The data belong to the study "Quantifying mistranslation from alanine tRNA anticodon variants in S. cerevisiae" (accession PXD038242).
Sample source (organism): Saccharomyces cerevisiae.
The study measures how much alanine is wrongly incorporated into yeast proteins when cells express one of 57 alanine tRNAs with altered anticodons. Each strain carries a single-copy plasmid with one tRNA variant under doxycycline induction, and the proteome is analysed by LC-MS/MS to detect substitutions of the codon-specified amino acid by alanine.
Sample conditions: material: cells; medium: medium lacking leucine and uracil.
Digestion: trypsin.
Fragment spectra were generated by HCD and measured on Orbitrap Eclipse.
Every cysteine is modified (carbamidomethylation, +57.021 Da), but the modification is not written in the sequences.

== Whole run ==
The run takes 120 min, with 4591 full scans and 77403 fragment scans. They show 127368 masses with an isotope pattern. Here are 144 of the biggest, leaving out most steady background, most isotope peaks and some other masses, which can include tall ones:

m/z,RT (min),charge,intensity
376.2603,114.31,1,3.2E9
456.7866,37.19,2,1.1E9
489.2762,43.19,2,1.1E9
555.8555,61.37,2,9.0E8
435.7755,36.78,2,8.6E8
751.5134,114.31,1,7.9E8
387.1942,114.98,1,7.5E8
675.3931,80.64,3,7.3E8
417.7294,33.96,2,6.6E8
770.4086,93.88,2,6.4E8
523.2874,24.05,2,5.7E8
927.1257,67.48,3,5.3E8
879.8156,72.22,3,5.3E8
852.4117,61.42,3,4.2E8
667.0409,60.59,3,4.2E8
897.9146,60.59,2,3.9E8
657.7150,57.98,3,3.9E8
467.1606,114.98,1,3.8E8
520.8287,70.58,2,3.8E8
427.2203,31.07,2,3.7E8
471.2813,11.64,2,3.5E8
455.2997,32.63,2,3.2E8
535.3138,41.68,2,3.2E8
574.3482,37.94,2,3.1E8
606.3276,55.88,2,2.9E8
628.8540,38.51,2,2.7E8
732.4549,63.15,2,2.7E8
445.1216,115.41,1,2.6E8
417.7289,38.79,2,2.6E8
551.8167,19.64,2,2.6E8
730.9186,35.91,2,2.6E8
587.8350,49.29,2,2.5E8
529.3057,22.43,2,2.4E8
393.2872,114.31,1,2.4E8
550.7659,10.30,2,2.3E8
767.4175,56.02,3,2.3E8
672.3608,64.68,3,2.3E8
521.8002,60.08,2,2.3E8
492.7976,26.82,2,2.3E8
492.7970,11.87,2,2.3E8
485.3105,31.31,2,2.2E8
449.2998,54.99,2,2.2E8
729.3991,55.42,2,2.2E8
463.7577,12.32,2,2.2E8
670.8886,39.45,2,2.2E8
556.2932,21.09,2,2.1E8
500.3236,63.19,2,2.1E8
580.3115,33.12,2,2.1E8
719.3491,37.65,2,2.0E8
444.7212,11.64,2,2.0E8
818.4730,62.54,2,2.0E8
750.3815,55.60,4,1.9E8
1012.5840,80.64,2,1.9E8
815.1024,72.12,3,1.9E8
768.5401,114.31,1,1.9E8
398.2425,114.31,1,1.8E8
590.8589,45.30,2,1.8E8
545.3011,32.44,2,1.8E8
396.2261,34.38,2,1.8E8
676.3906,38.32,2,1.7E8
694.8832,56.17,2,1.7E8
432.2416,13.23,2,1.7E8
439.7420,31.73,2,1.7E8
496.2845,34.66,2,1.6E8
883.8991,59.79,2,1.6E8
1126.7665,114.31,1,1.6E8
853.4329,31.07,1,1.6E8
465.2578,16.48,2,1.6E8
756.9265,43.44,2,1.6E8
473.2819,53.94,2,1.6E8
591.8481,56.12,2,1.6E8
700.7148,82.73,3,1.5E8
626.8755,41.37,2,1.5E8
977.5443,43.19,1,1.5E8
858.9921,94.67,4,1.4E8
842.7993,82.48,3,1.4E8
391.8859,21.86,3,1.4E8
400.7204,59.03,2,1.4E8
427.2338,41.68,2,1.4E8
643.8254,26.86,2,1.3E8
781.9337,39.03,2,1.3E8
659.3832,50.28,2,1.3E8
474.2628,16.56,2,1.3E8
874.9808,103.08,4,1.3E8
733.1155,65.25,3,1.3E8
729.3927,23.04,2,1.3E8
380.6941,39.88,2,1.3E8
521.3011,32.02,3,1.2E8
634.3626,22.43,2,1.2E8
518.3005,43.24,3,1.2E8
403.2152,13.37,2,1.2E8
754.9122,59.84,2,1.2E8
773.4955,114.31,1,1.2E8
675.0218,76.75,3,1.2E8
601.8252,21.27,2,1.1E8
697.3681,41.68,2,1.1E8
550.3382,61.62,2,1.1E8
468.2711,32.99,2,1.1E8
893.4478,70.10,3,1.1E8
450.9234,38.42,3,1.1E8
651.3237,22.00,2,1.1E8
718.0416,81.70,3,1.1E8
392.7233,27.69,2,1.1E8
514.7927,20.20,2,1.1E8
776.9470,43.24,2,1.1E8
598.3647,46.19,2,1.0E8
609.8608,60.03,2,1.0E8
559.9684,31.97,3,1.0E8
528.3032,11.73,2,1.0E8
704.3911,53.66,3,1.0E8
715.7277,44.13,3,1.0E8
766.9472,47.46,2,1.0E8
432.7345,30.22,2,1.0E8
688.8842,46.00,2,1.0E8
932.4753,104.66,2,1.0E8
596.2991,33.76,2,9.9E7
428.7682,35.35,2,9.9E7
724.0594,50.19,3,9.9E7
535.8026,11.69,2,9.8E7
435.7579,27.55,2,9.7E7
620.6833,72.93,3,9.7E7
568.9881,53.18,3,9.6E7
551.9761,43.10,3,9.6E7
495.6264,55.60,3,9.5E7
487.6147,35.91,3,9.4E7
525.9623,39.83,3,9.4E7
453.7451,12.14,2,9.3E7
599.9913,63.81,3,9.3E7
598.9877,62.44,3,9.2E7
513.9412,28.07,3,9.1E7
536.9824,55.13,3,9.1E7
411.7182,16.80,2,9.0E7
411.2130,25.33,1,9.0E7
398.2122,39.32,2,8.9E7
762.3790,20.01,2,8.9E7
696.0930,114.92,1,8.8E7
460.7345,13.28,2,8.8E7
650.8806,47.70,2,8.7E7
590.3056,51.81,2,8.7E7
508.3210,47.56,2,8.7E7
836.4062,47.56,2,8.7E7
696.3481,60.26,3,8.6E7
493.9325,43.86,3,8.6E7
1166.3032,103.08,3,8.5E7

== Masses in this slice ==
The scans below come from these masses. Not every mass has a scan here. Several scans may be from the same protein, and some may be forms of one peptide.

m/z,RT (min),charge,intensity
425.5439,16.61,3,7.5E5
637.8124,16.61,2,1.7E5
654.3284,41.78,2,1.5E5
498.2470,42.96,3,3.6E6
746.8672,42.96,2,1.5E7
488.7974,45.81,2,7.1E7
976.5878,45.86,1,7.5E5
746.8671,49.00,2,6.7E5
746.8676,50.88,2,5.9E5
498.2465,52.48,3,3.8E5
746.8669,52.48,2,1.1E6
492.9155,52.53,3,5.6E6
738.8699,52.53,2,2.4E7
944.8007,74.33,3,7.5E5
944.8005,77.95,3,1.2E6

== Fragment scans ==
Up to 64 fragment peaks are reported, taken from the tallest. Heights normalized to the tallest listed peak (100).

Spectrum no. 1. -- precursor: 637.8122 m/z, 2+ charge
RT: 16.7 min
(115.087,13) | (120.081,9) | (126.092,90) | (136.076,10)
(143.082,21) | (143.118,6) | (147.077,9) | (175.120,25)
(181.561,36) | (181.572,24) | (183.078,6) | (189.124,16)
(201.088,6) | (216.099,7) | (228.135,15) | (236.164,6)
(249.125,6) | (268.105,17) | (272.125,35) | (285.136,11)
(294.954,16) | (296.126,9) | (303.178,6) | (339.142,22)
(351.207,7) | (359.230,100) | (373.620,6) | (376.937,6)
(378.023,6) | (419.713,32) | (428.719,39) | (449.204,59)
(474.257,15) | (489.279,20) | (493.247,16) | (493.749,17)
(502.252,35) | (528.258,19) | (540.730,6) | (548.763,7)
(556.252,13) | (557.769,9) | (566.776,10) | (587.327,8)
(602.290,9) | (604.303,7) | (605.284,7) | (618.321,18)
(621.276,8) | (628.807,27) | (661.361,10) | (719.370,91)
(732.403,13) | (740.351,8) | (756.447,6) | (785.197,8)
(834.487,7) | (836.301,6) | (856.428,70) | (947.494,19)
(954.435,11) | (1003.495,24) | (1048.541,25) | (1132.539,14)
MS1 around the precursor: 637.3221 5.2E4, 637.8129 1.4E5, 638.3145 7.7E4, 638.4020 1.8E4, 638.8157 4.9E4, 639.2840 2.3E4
Identified fragments: 115.087 is a2 | 120.081 is immonium F | 143.082 is b2 | 175.120 is y1 | 183.078 is int(AE-H2O) | 201.088 is int(AE) | 228.135 is int(VQ) | 272.125 is b3 | 285.136 is int(FH) | 303.178 is y2 | 419.713 is y7-H2O^2+ | 428.719 is y7^2+ | 489.279 is y4 | 493.247 is y8-H2O^2+ | 493.749 is y8-H2O^2+ isotope | 502.252 is y8^2+ | 528.258 is a5 | 556.252 is b5 | 557.769 is y9-H2O^2+ | 566.776 is y9^2+ | 602.290 is y10^2+ | 618.321 is y5 | 628.807 is prec-H2O^2+ | 719.370 is y6 | 856.428 is y7 | 954.435 is b9-H2O | 1003.495 is y8 | 1132.539 is y9
Proposed peptides:
  AAEFHTESVQR - almost certain, 99%
Protein: Asparagine synthetase [glutamine-hydrolyzing] 1 (ASN1, P49089) (or a close relative)

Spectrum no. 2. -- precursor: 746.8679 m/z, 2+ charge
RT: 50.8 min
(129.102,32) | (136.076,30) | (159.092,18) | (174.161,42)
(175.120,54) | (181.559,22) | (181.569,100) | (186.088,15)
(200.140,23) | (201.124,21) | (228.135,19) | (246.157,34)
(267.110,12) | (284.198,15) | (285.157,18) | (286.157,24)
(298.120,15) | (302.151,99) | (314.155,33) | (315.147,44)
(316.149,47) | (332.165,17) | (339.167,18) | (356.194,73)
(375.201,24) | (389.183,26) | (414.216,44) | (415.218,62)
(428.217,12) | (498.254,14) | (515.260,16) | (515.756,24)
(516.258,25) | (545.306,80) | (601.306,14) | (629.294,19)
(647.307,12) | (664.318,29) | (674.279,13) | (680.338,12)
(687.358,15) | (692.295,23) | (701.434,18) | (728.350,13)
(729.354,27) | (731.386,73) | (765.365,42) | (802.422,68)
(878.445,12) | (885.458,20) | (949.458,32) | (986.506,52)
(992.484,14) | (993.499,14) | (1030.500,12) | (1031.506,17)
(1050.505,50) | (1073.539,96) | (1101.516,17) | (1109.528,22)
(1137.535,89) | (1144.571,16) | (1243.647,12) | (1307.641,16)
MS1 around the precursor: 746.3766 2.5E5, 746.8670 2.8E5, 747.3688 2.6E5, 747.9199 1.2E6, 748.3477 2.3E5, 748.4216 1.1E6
Identified fragments: 159.092 is immonium W | 175.120 is y1 | 186.088 is b2 | 246.157 is y2 | 315.147 is int(AWG) | 339.167 is b3-NH3 | 356.194 is b3 | 375.201 is y3 | 545.306 is y5 | 674.279 is b6-NH3 | 731.386 is y6 | 802.422 is y7 | 885.458 is y8-CH4SO | 949.458 is y8 | 986.506 is y9-CH4SO | 1050.505 is y9 | 1073.539 is y10-CH4SO | 1101.516 is b10-NH3 | 1137.535 is y10 | 1243.647 is y11-CH4SO | 1307.641 is y11
Proposed peptides:
  ANK(+42.01)STM(+15.99)AWGLEAR - almost certain, 99%
Protein: Asparagine synthetase [glutamine-hydrolyzing] 1 (ASN1, P49089) (or a close relative)

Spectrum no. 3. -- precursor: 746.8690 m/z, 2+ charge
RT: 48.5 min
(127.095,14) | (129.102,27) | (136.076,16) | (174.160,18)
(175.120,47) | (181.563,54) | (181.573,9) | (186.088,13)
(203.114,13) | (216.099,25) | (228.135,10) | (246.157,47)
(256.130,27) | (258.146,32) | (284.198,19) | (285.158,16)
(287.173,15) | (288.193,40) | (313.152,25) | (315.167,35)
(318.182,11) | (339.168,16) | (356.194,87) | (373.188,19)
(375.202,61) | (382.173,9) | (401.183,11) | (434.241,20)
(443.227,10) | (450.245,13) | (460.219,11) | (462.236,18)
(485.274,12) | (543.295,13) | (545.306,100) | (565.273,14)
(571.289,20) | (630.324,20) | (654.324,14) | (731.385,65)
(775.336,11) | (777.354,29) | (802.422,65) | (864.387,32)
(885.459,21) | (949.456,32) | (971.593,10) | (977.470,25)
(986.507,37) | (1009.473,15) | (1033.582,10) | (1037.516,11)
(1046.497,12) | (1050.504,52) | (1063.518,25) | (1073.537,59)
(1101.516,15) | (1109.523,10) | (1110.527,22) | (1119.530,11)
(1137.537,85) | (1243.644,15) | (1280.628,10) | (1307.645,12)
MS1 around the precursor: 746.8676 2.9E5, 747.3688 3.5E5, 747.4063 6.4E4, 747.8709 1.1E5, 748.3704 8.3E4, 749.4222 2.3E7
Same precursor as scan 2, but 2 min earlier. The peaks in common include that scan's y3, y5, y6, y7, y8, y9, y10 and y11.
Identified fragments: 175.120 is y1 | 186.088 is b2 | 246.157 is y2 | 258.146 is int(K(+42.01)S) | 285.158 is int(NK(+42.01)) | 339.168 is b3-NH3 | 356.194 is b3 | 375.202 is y3 | 443.227 is b4 | 545.306 is y5 | 654.324 is y11^2+ | 731.385 is y6 | 802.422 is y7 | 885.459 is y8-CH4SO | 949.456 is y8 | 986.507 is y9-CH4SO | 1050.504 is y9 | 1073.537 is y10-CH4SO | 1101.516 is b10-NH3 | 1119.530 is y10-H2O | 1137.537 is y10 | 1243.644 is y11-CH4SO | 1307.645 is y11
Proposed peptides:
  ANK(+42.01)STM(+15.99)AWGLEAR - almost certain, 99%
Protein: Asparagine synthetase [glutamine-hydrolyzing] 1 (ASN1, P49089) (or a close relative)

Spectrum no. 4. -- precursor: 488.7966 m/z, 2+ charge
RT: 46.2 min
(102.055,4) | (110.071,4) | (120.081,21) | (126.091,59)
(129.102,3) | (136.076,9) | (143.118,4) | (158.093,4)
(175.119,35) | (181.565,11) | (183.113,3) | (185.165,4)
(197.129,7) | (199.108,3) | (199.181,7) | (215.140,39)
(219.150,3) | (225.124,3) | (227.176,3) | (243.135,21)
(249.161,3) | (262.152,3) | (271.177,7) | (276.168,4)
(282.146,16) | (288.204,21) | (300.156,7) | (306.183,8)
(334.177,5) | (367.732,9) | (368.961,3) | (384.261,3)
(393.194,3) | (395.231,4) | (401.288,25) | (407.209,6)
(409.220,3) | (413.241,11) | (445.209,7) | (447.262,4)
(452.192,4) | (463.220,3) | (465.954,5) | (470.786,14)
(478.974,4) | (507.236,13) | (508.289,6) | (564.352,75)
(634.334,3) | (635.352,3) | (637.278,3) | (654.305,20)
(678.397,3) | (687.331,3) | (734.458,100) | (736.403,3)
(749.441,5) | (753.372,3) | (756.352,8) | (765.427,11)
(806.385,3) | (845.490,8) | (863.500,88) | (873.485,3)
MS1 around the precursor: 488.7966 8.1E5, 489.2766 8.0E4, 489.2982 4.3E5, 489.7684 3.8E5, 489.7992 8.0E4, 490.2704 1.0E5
Identified fragments: 102.055 is immonium E | 126.091 is immonium K(ac)-NH3 | 136.076 is immonium Y | 143.118 is immonium K(ac) | 158.093 is y1-NH3 | 175.119 is y1 | 199.181 is int(IL-CO) | 215.140 is a2 | 225.124 is b2-H2O | 227.176 is int(IL) | 243.135 is b2 | 271.177 is y2-NH3 | 282.146 is int(EK(+42.01)-H2O) | 288.204 is y2 | 300.156 is int(EK(+42.01)) | 306.183 is int(K(+42.01)Y-CO) | 334.177 is int(K(+42.01)Y) | 367.732 is y5^2+ | 384.261 is y3-NH3 | 395.231 is b3-H2O | 401.288 is y3 | 413.241 is b3 | 445.209 is int(EK(+42.01)Y-H2O) | 447.262 is int(K(+42.01)YI) | 463.220 is int(EK(+42.01)Y) | 564.352 is y4 | 734.458 is y5 | 845.490 is y6-H2O | 863.500 is y6
Proposed peptides:
  IEK(+42.01)YILR - almost certain, 99%
Protein: Asparagine synthetase [glutamine-hydrolyzing] 1 (ASN1, P49089) (or a close relative)

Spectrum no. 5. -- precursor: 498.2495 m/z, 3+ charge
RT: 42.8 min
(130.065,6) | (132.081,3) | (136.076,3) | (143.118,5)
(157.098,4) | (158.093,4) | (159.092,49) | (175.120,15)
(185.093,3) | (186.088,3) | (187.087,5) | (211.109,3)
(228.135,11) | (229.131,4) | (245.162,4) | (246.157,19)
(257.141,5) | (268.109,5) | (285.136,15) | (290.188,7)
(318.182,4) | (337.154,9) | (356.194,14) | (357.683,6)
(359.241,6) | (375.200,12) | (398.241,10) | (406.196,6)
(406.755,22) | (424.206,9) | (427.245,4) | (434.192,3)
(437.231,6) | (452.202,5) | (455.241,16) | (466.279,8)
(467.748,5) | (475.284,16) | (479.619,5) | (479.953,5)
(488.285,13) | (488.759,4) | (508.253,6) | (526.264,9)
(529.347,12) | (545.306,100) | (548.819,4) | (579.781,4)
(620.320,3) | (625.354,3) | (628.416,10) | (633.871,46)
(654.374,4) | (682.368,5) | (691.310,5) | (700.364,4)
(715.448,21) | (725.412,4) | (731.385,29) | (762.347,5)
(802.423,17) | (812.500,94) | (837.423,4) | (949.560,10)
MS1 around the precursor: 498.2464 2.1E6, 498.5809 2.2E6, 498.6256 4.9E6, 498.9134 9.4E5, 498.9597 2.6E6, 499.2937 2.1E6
Same neutral mass as scan 3, in a different charge state, but 6 min earlier. Recurring here: scan 3's b2, b3, y1, y2, y3, y5, y6 and y7.
Identified fragments: 143.118 is immonium K(ac) | 158.093 is a2 | 159.092 is immonium W | 175.120 is y1 | 186.088 is b2 | 229.131 is y2-NH3 | 246.157 is y2 | 337.154 is b6-H2O^2+ | 356.194 is b3 | 357.683 is y6-NH3^2+ | 375.200 is y3 | 488.285 is y4 | 526.264 is b5-H2O | 545.306 is y5 | 691.310 is b6 | 731.385 is y6 | 762.347 is b7 | 802.423 is y7
Proposed peptides:
  ANK(+42.01)STM(+15.99)AWGLEAR - almost certain, 98%
Protein: Asparagine synthetase [glutamine-hydrolyzing] 1 (ASN1, P49089) (or a close relative)

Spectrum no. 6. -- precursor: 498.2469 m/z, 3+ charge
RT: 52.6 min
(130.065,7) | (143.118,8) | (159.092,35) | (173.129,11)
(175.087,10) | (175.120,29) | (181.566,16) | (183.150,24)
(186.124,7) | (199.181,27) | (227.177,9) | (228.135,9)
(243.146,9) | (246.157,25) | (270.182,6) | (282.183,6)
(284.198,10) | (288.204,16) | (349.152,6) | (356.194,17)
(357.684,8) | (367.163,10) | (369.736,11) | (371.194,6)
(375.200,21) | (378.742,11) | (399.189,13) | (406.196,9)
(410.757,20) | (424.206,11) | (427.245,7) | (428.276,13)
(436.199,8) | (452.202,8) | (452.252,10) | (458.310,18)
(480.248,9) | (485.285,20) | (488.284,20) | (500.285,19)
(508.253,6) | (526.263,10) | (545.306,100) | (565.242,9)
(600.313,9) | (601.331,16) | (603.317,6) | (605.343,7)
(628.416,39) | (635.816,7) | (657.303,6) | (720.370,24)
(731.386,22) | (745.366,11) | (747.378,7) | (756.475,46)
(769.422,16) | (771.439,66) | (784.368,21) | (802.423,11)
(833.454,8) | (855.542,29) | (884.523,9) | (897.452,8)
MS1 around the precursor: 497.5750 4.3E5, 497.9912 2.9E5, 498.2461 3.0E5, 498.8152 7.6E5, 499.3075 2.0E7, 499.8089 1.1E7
The same neutral mass as scan 2, at another charge, but 2 min later. Shared peaks include that scan's b3, y1, y2, y3, y5, y6 and y7.
Identified fragments: 143.118 is immonium K(ac) | 159.092 is immonium W | 175.120 is y1 | 246.157 is y2 | 356.194 is b3 | 357.684 is y6-NH3^2+ | 371.194 is int(GLEA) | 375.200 is y3 | 488.284 is y4 | 526.263 is b5-H2O | 545.306 is y5 | 731.386 is y6 | 802.423 is y7
Proposed peptides:
  ANK(+42.01)STM(+15.99)AWGLEAR - highly likely, 95%
Protein: Asparagine synthetase [glutamine-hydrolyzing] 1 (ASN1, P49089) (or a close relative)

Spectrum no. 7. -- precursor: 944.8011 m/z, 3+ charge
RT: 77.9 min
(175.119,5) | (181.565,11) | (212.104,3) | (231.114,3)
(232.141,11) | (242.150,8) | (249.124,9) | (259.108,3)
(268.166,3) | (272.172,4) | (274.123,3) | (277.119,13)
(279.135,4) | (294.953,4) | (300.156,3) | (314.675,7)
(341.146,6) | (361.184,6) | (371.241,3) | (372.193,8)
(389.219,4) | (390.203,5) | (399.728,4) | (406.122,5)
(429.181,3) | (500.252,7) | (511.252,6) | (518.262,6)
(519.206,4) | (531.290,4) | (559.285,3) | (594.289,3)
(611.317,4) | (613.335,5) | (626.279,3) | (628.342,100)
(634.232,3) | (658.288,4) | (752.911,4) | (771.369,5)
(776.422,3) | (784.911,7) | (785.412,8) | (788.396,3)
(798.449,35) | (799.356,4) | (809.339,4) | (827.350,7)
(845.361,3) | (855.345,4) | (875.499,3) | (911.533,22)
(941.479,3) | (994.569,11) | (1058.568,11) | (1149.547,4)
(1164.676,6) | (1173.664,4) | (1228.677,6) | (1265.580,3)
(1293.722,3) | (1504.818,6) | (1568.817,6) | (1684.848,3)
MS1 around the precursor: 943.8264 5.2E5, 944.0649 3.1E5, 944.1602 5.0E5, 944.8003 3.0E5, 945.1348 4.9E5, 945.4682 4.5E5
Identified fragments: 175.119 is y1 | 212.104 is int(PN) | 232.141 is y2 | 242.150 is int(LQ) | 249.124 is a2 | 259.108 is b2-H2O | 268.166 is int(K(+42.01)P) | 274.123 is int(LC) | 277.119 is b2 | 300.156 is int(EK(+42.01)) | 314.675 is y5^2+ | 341.146 is int(PNE) | 361.184 is y3 | 372.193 is b3-H2O | 389.219 is int(FLQ) | 390.203 is b3 | 399.728 is y6^2+ | 406.122 is int(CMN) | 500.252 is b4-H2O | 511.252 is int(PNEK(+42.01)) | 518.262 is b4 | 519.206 is int(LCMN) | 531.290 is y4 | 611.317 is y5-NH3 | 613.335 is b5-H2O | 628.342 is y5 | 658.288 is int(PNEK(+42.01)M(+15.99)) | 752.911 is y12-CH4SO^2+ | 771.369 is int(PNEK(+42.01)M(+15.99)I) | 784.911 is y12^2+ | 785.412 is y12^2+ isotope | 798.449 is y6 | 911.533 is y7 | 994.569 is y8-CH4SO | 1058.568 is y8 | 1149.547 is b9 | 1164.676 is y9-CH4SO | 1228.677 is y9 | 1293.722 is y10-CH4SO | 1504.818 is y12-CH4SO | 1568.817 is y12
Proposed peptides:
  EFLQLCMNIDPNEK(+42.01)M(+15.99)IK(+42.01)PK(+42.01)EGR - highly likely, 90%
Protein: Asparagine synthetase [glutamine-hydrolyzing] 1 (ASN1, P49089)

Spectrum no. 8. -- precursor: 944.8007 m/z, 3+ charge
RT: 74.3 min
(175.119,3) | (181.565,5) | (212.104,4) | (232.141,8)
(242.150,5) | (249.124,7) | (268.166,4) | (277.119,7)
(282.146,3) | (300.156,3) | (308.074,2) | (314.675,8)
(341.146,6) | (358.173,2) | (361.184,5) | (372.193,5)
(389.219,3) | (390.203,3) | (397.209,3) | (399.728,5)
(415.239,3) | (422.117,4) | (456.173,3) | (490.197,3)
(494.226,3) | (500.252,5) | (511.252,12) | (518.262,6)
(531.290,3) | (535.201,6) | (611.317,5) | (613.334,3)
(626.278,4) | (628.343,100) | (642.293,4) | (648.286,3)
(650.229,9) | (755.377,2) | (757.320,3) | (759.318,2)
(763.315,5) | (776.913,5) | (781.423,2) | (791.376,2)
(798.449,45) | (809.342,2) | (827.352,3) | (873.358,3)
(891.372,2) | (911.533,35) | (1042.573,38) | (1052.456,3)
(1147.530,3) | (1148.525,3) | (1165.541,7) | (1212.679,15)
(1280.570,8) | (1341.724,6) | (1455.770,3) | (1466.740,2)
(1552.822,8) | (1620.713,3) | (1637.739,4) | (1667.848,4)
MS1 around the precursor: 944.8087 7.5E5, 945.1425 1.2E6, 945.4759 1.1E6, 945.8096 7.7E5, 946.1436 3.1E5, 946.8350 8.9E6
The same precursor as scan 7, but 4 min earlier. A modification may sit on another residue here, which would move the fragments between the two sites. Shared peaks include that scan's y2, y3, y4, y5, y5^2+, y6, y6^2+ and y7.
Identified fragments: 175.119 is y1 | 212.104 is int(PN) | 232.141 is y2 | 242.150 is int(LQ) | 249.124 is a2 | 268.166 is int(K(+42.01)P) | 277.119 is b2 | 282.146 is int(EK(+42.01)-H2O) | 300.156 is int(EK(+42.01)) | 308.074 is int(CM(+15.99)) | 314.675 is y5^2+ | 341.146 is int(PNE) | 361.184 is y3 | 372.193 is b3-H2O | 389.219 is int(FLQ) | 390.203 is b3 | 397.209 is int(PK(+42.01)E) | 399.728 is y6^2+ | 415.239 is int(K(+42.01)MI) | 422.117 is int(CM(+15.99)N) | 456.173 is int(DPNE) | 490.197 is int(M(+15.99)NID) | 500.252 is b4-H2O | 511.252 is int(PNEK(+42.01)) | 518.262 is b4 | 531.290 is y4 | 535.201 is int(LCM(+15.99)N) | 611.317 is y5-NH3 | 613.334 is b5-H2O | 628.343 is y5 | 642.293 is int(PNEK(+42.01)M) | 755.377 is int(PNEK(+42.01)MI) | 776.913 is y12^2+ | 781.423 is y6-NH3 | 791.376 is b6 | 798.449 is y6 | 911.533 is y7 | 1042.573 is y8 | 1052.456 is b8 | 1147.530 is b9-H2O | 1148.525 is b9-H2O isotope | 1165.541 is b9 | 1212.679 is y9 | 1280.570 is b10 | 1341.724 is y10 | 1455.770 is y11 | 1552.822 is y12 | 1620.713 is b13 | 1667.848 is y13
Proposed peptides:
  EFLQLCM(+15.99)NIDPNEK(+42.01)MIK(+42.01)PK(+42.01)EGR - highly likely, 90%
Protein: Asparagine synthetase [glutamine-hydrolyzing] 1 (ASN1, P49089)

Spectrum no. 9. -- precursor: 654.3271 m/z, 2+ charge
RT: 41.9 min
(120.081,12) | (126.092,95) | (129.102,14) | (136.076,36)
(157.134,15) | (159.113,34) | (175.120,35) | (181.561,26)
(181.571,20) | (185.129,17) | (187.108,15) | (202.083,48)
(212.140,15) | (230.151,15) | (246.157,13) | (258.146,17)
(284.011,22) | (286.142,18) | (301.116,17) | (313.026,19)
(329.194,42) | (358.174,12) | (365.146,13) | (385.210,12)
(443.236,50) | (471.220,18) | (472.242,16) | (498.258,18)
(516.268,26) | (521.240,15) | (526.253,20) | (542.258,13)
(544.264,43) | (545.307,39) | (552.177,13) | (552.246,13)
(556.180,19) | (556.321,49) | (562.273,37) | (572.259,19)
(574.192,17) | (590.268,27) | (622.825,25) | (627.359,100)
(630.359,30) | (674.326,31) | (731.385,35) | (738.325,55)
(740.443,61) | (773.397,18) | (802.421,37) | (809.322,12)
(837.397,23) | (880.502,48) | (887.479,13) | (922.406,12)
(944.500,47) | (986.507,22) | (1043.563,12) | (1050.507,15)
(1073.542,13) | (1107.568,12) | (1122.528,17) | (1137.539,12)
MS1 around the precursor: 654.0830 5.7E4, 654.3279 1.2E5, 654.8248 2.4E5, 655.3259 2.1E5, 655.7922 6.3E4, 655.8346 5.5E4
Compared with scan 6, the neutral mass is about 185.08 Da lighter. Shared peaks include scan 6's y1, y2, y5, y6 and y7.
Identified fragments: 126.092 is immonium K(ac)-NH3 | 175.120 is y1 | 230.151 is a2 | 246.157 is y2 | 258.146 is b2 | 358.174 is y3-NH3 | 545.307 is y5 | 731.385 is y6 | 802.421 is y7 | 986.507 is y9-CH4SO | 1050.507 is y9 | 1073.542 is y10-CH4SO | 1137.539 is y10
Proposed peptides:
  K(+42.01)STM(+15.99)AWGLEAR - highly likely, 90%
Protein: Asparagine synthetase [glutamine-hydrolyzing] 1 (ASN1, P49089) (or a close relative)

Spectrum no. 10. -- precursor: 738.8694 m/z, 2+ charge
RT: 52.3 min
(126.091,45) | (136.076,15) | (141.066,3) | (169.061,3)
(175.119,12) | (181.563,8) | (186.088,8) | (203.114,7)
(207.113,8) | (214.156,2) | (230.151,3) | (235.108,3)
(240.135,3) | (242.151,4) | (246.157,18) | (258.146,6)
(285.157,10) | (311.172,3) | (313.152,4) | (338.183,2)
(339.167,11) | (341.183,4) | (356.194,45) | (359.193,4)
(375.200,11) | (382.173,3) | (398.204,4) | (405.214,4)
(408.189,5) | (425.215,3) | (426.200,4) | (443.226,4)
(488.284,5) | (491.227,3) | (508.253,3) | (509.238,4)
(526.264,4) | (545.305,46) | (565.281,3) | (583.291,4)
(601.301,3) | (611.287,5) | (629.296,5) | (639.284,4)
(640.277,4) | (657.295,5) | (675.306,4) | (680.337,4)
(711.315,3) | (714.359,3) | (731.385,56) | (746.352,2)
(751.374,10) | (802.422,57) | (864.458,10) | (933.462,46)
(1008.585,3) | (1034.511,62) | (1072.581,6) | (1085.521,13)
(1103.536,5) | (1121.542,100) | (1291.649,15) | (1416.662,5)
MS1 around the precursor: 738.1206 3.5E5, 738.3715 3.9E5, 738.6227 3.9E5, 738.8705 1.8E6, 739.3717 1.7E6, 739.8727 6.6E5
Relative to scan 6, the neutral mass is about 15.99 Da lighter. The peaks in common include scan 6's b3, y1, y2, y3, y4, y5, y6 and y7.
Identified fragments: 126.091 is immonium K(ac)-NH3 | 169.061 is b2-NH3 | 175.119 is y1 | 186.088 is b2 | 230.151 is int(K(+42.01)S-CO) | 240.135 is int(K(+42.01)S-H2O) | 246.157 is y2 | 258.146 is int(K(+42.01)S) | 285.157 is int(NK(+42.01)) | 338.183 is b3-H2O | 339.167 is b3-NH3 | 341.183 is int(K(+42.01)ST-H2O) | 356.194 is b3 | 359.193 is int(K(+42.01)ST) | 375.200 is y3 | 425.215 is b4-H2O | 426.200 is b4-NH3 | 443.226 is b4 | 488.284 is y4 | 526.264 is b5-H2O | 545.305 is y5 | 714.359 is y6-NH3 | 731.385 is y6 | 746.352 is b7 | 802.422 is y7 | 933.462 is y8 | 1034.511 is y9 | 1085.521 is b10-NH3 | 1103.536 is y10-H2O | 1121.542 is y10 | 1291.649 is y11
Proposed peptides:
  ANK(+42.01)STMAWGLEAR - almost certain, 99%
Protein: Asparagine synthetase [glutamine-hydrolyzing] 1 (ASN1, P49089) (or a close relative)

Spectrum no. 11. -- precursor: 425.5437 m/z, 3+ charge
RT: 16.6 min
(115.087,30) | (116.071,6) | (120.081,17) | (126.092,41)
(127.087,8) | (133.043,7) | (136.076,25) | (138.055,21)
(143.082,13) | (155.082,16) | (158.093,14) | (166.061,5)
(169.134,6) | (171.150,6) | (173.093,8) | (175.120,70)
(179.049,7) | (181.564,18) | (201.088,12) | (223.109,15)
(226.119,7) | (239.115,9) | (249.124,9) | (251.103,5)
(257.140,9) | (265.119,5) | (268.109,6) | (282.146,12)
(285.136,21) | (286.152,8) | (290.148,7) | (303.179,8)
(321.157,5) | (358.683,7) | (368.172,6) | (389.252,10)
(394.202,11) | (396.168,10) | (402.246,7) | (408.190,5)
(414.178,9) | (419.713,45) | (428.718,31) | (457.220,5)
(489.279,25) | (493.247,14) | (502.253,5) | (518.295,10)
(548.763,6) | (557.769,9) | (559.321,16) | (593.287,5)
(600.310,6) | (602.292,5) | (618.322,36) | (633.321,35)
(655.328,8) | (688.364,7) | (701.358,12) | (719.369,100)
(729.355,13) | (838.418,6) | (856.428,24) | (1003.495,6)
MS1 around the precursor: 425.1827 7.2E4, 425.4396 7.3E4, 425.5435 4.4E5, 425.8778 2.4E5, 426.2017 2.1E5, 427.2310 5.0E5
Same neutral mass as scan 1, at another charge and at about the same time. The peaks in common include that scan's y4, y5, y6, y7, y7^2+, y8, y8^2+ and y10^2+.
Identified fragments: 115.087 is a2 | 120.081 is immonium F | 143.082 is b2 | 158.093 is y1-NH3 | 173.093 is int(AE-CO) | 175.120 is y1 | 201.088 is int(AE) | 239.115 is int(HT) | 257.140 is int(FH-CO) | 285.136 is int(FH) | 286.152 is y2-NH3 | 303.179 is y2 | 396.168 is int(EFH-H2O) | 402.246 is y3 | 414.178 is int(EFH) | 419.713 is y7-H2O^2+ | 428.718 is y7^2+ | 489.279 is y4 | 493.247 is y8-H2O^2+ | 502.253 is y8^2+ | 557.769 is y9-H2O^2+ | 593.287 is y10-H2O^2+ | 600.310 is y5-H2O | 602.292 is y10^2+ | 618.322 is y5 | 701.358 is y6-H2O | 719.369 is y6 | 838.418 is y7-H2O | 856.428 is y7 | 1003.495 is y8
Proposed peptides:
  AAEFHTESVQR - almost certain, 99%
Protein: Asparagine synthetase [glutamine-hydrolyzing] 1 (ASN1, P49089) (or a close relative)

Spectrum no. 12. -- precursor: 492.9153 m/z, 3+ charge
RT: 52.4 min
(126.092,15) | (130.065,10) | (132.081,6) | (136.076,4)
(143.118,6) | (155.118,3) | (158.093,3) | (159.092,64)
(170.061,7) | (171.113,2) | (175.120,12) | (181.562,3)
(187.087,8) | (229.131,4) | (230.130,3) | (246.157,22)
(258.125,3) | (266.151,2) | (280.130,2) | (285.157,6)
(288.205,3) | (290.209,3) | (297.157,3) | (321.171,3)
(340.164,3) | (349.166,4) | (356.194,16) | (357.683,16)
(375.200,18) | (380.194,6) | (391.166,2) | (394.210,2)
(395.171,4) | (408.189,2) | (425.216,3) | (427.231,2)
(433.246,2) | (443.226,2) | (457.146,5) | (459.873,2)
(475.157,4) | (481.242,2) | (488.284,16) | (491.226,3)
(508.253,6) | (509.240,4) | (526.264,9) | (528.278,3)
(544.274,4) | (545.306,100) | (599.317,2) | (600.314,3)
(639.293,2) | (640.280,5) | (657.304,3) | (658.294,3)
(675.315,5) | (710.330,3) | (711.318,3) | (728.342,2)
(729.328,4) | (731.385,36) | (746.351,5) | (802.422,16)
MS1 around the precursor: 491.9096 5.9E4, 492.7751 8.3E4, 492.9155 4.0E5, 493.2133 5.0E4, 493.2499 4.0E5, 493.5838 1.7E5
Same neutral mass as scan 10, in a different charge state and at about the same time. Recurring here: scan 10's b7, y1, y2, y3, y4, y5, y6 and y7.
Identified fragments: 126.092 is immonium K(ac)-NH3 | 143.118 is immonium K(ac) | 158.093 is a2 | 159.092 is immonium W | 171.113 is int(GL) | 175.120 is y1 | 229.131 is y2-NH3 | 230.130 is int(AW-CO) | 246.157 is y2 | 258.125 is int(AW) | 285.157 is int(NK(+42.01)) | 356.194 is b3 | 357.683 is y6-NH3^2+ | 375.200 is y3 | 391.166 is int(STMA) | 425.216 is b4-H2O | 443.226 is b4 | 488.284 is y4 | 526.264 is b5-H2O | 528.278 is y5-NH3 | 544.274 is b5 | 545.306 is y5 | 657.304 is b6-H2O | 658.294 is b6-NH3 | 675.315 is b6 | 728.342 is b7-H2O | 729.328 is b7-NH3 | 731.385 is y6 | 746.351 is b7 | 802.422 is y7
Proposed peptides:
  ANK(+42.01)STMAWGLEAR - more likely than not, 80%
  (+42.01)-ANKSTMAWGLEAR - less likely, 15%
Protein: Asparagine synthetase [glutamine-hydrolyzing] 1 (ASN1, P49089) (or a close relative)

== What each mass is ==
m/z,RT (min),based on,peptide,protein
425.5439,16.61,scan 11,AAEFHTESVQR,ASN1 (or a close relative)
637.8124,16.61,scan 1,AAEFHTESVQR,ASN1 (or a close relative)
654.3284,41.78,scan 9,K(+42.01)STM(+15.99)AWGLEAR,ASN1 (or a close relative)
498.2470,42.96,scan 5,ANK(+42.01)STM(+15.99)AWGLEAR,ASN1 (or a close relative)
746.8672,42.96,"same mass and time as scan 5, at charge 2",ANK(+42.01)STM(+15.99)AWGLEAR,ASN1 (or a close relative)
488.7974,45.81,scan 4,IEK(+42.01)YILR,ASN1 (or a close relative)
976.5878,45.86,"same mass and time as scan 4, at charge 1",IEK(+42.01)YILR,ASN1 (or a close relative)
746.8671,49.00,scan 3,ANK(+42.01)STM(+15.99)AWGLEAR,ASN1 (or a close relative)
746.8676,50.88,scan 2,ANK(+42.01)STM(+15.99)AWGLEAR,ASN1 (or a close relative)
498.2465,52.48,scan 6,ANK(+42.01)STM(+15.99)AWGLEAR,ASN1 (or a close relative)
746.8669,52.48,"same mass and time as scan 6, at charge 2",ANK(+42.01)STM(+15.99)AWGLEAR,ASN1 (or a close relative)
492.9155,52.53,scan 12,ANK(+42.01)STMAWGLEAR (site uncertain),ASN1 (or a close relative)
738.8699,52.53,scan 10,ANK(+42.01)STMAWGLEAR,ASN1 (or a close relative)
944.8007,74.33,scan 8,EFLQLCM(+15.99)NIDPNEK(+42.01)MIK(+42.01)PK(+42.01)EGR,ASN1
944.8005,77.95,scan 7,EFLQLCMNIDPNEK(+42.01)M(+15.99)IK(+42.01)PK(+42.01)EGR,ASN1

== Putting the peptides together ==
- Scans 1, 2, 3, 4, 5, 6, 7, 8, 9, 10, 11 and 12: 5 peptides of Asparagine synthetase [glutamine-hydrolyzing] 1 (ASN1, P49089). These scans cover residues 386-396, 408-420 and 427-455 of its 572 residues. 4 of the peptides could also come from a close relative.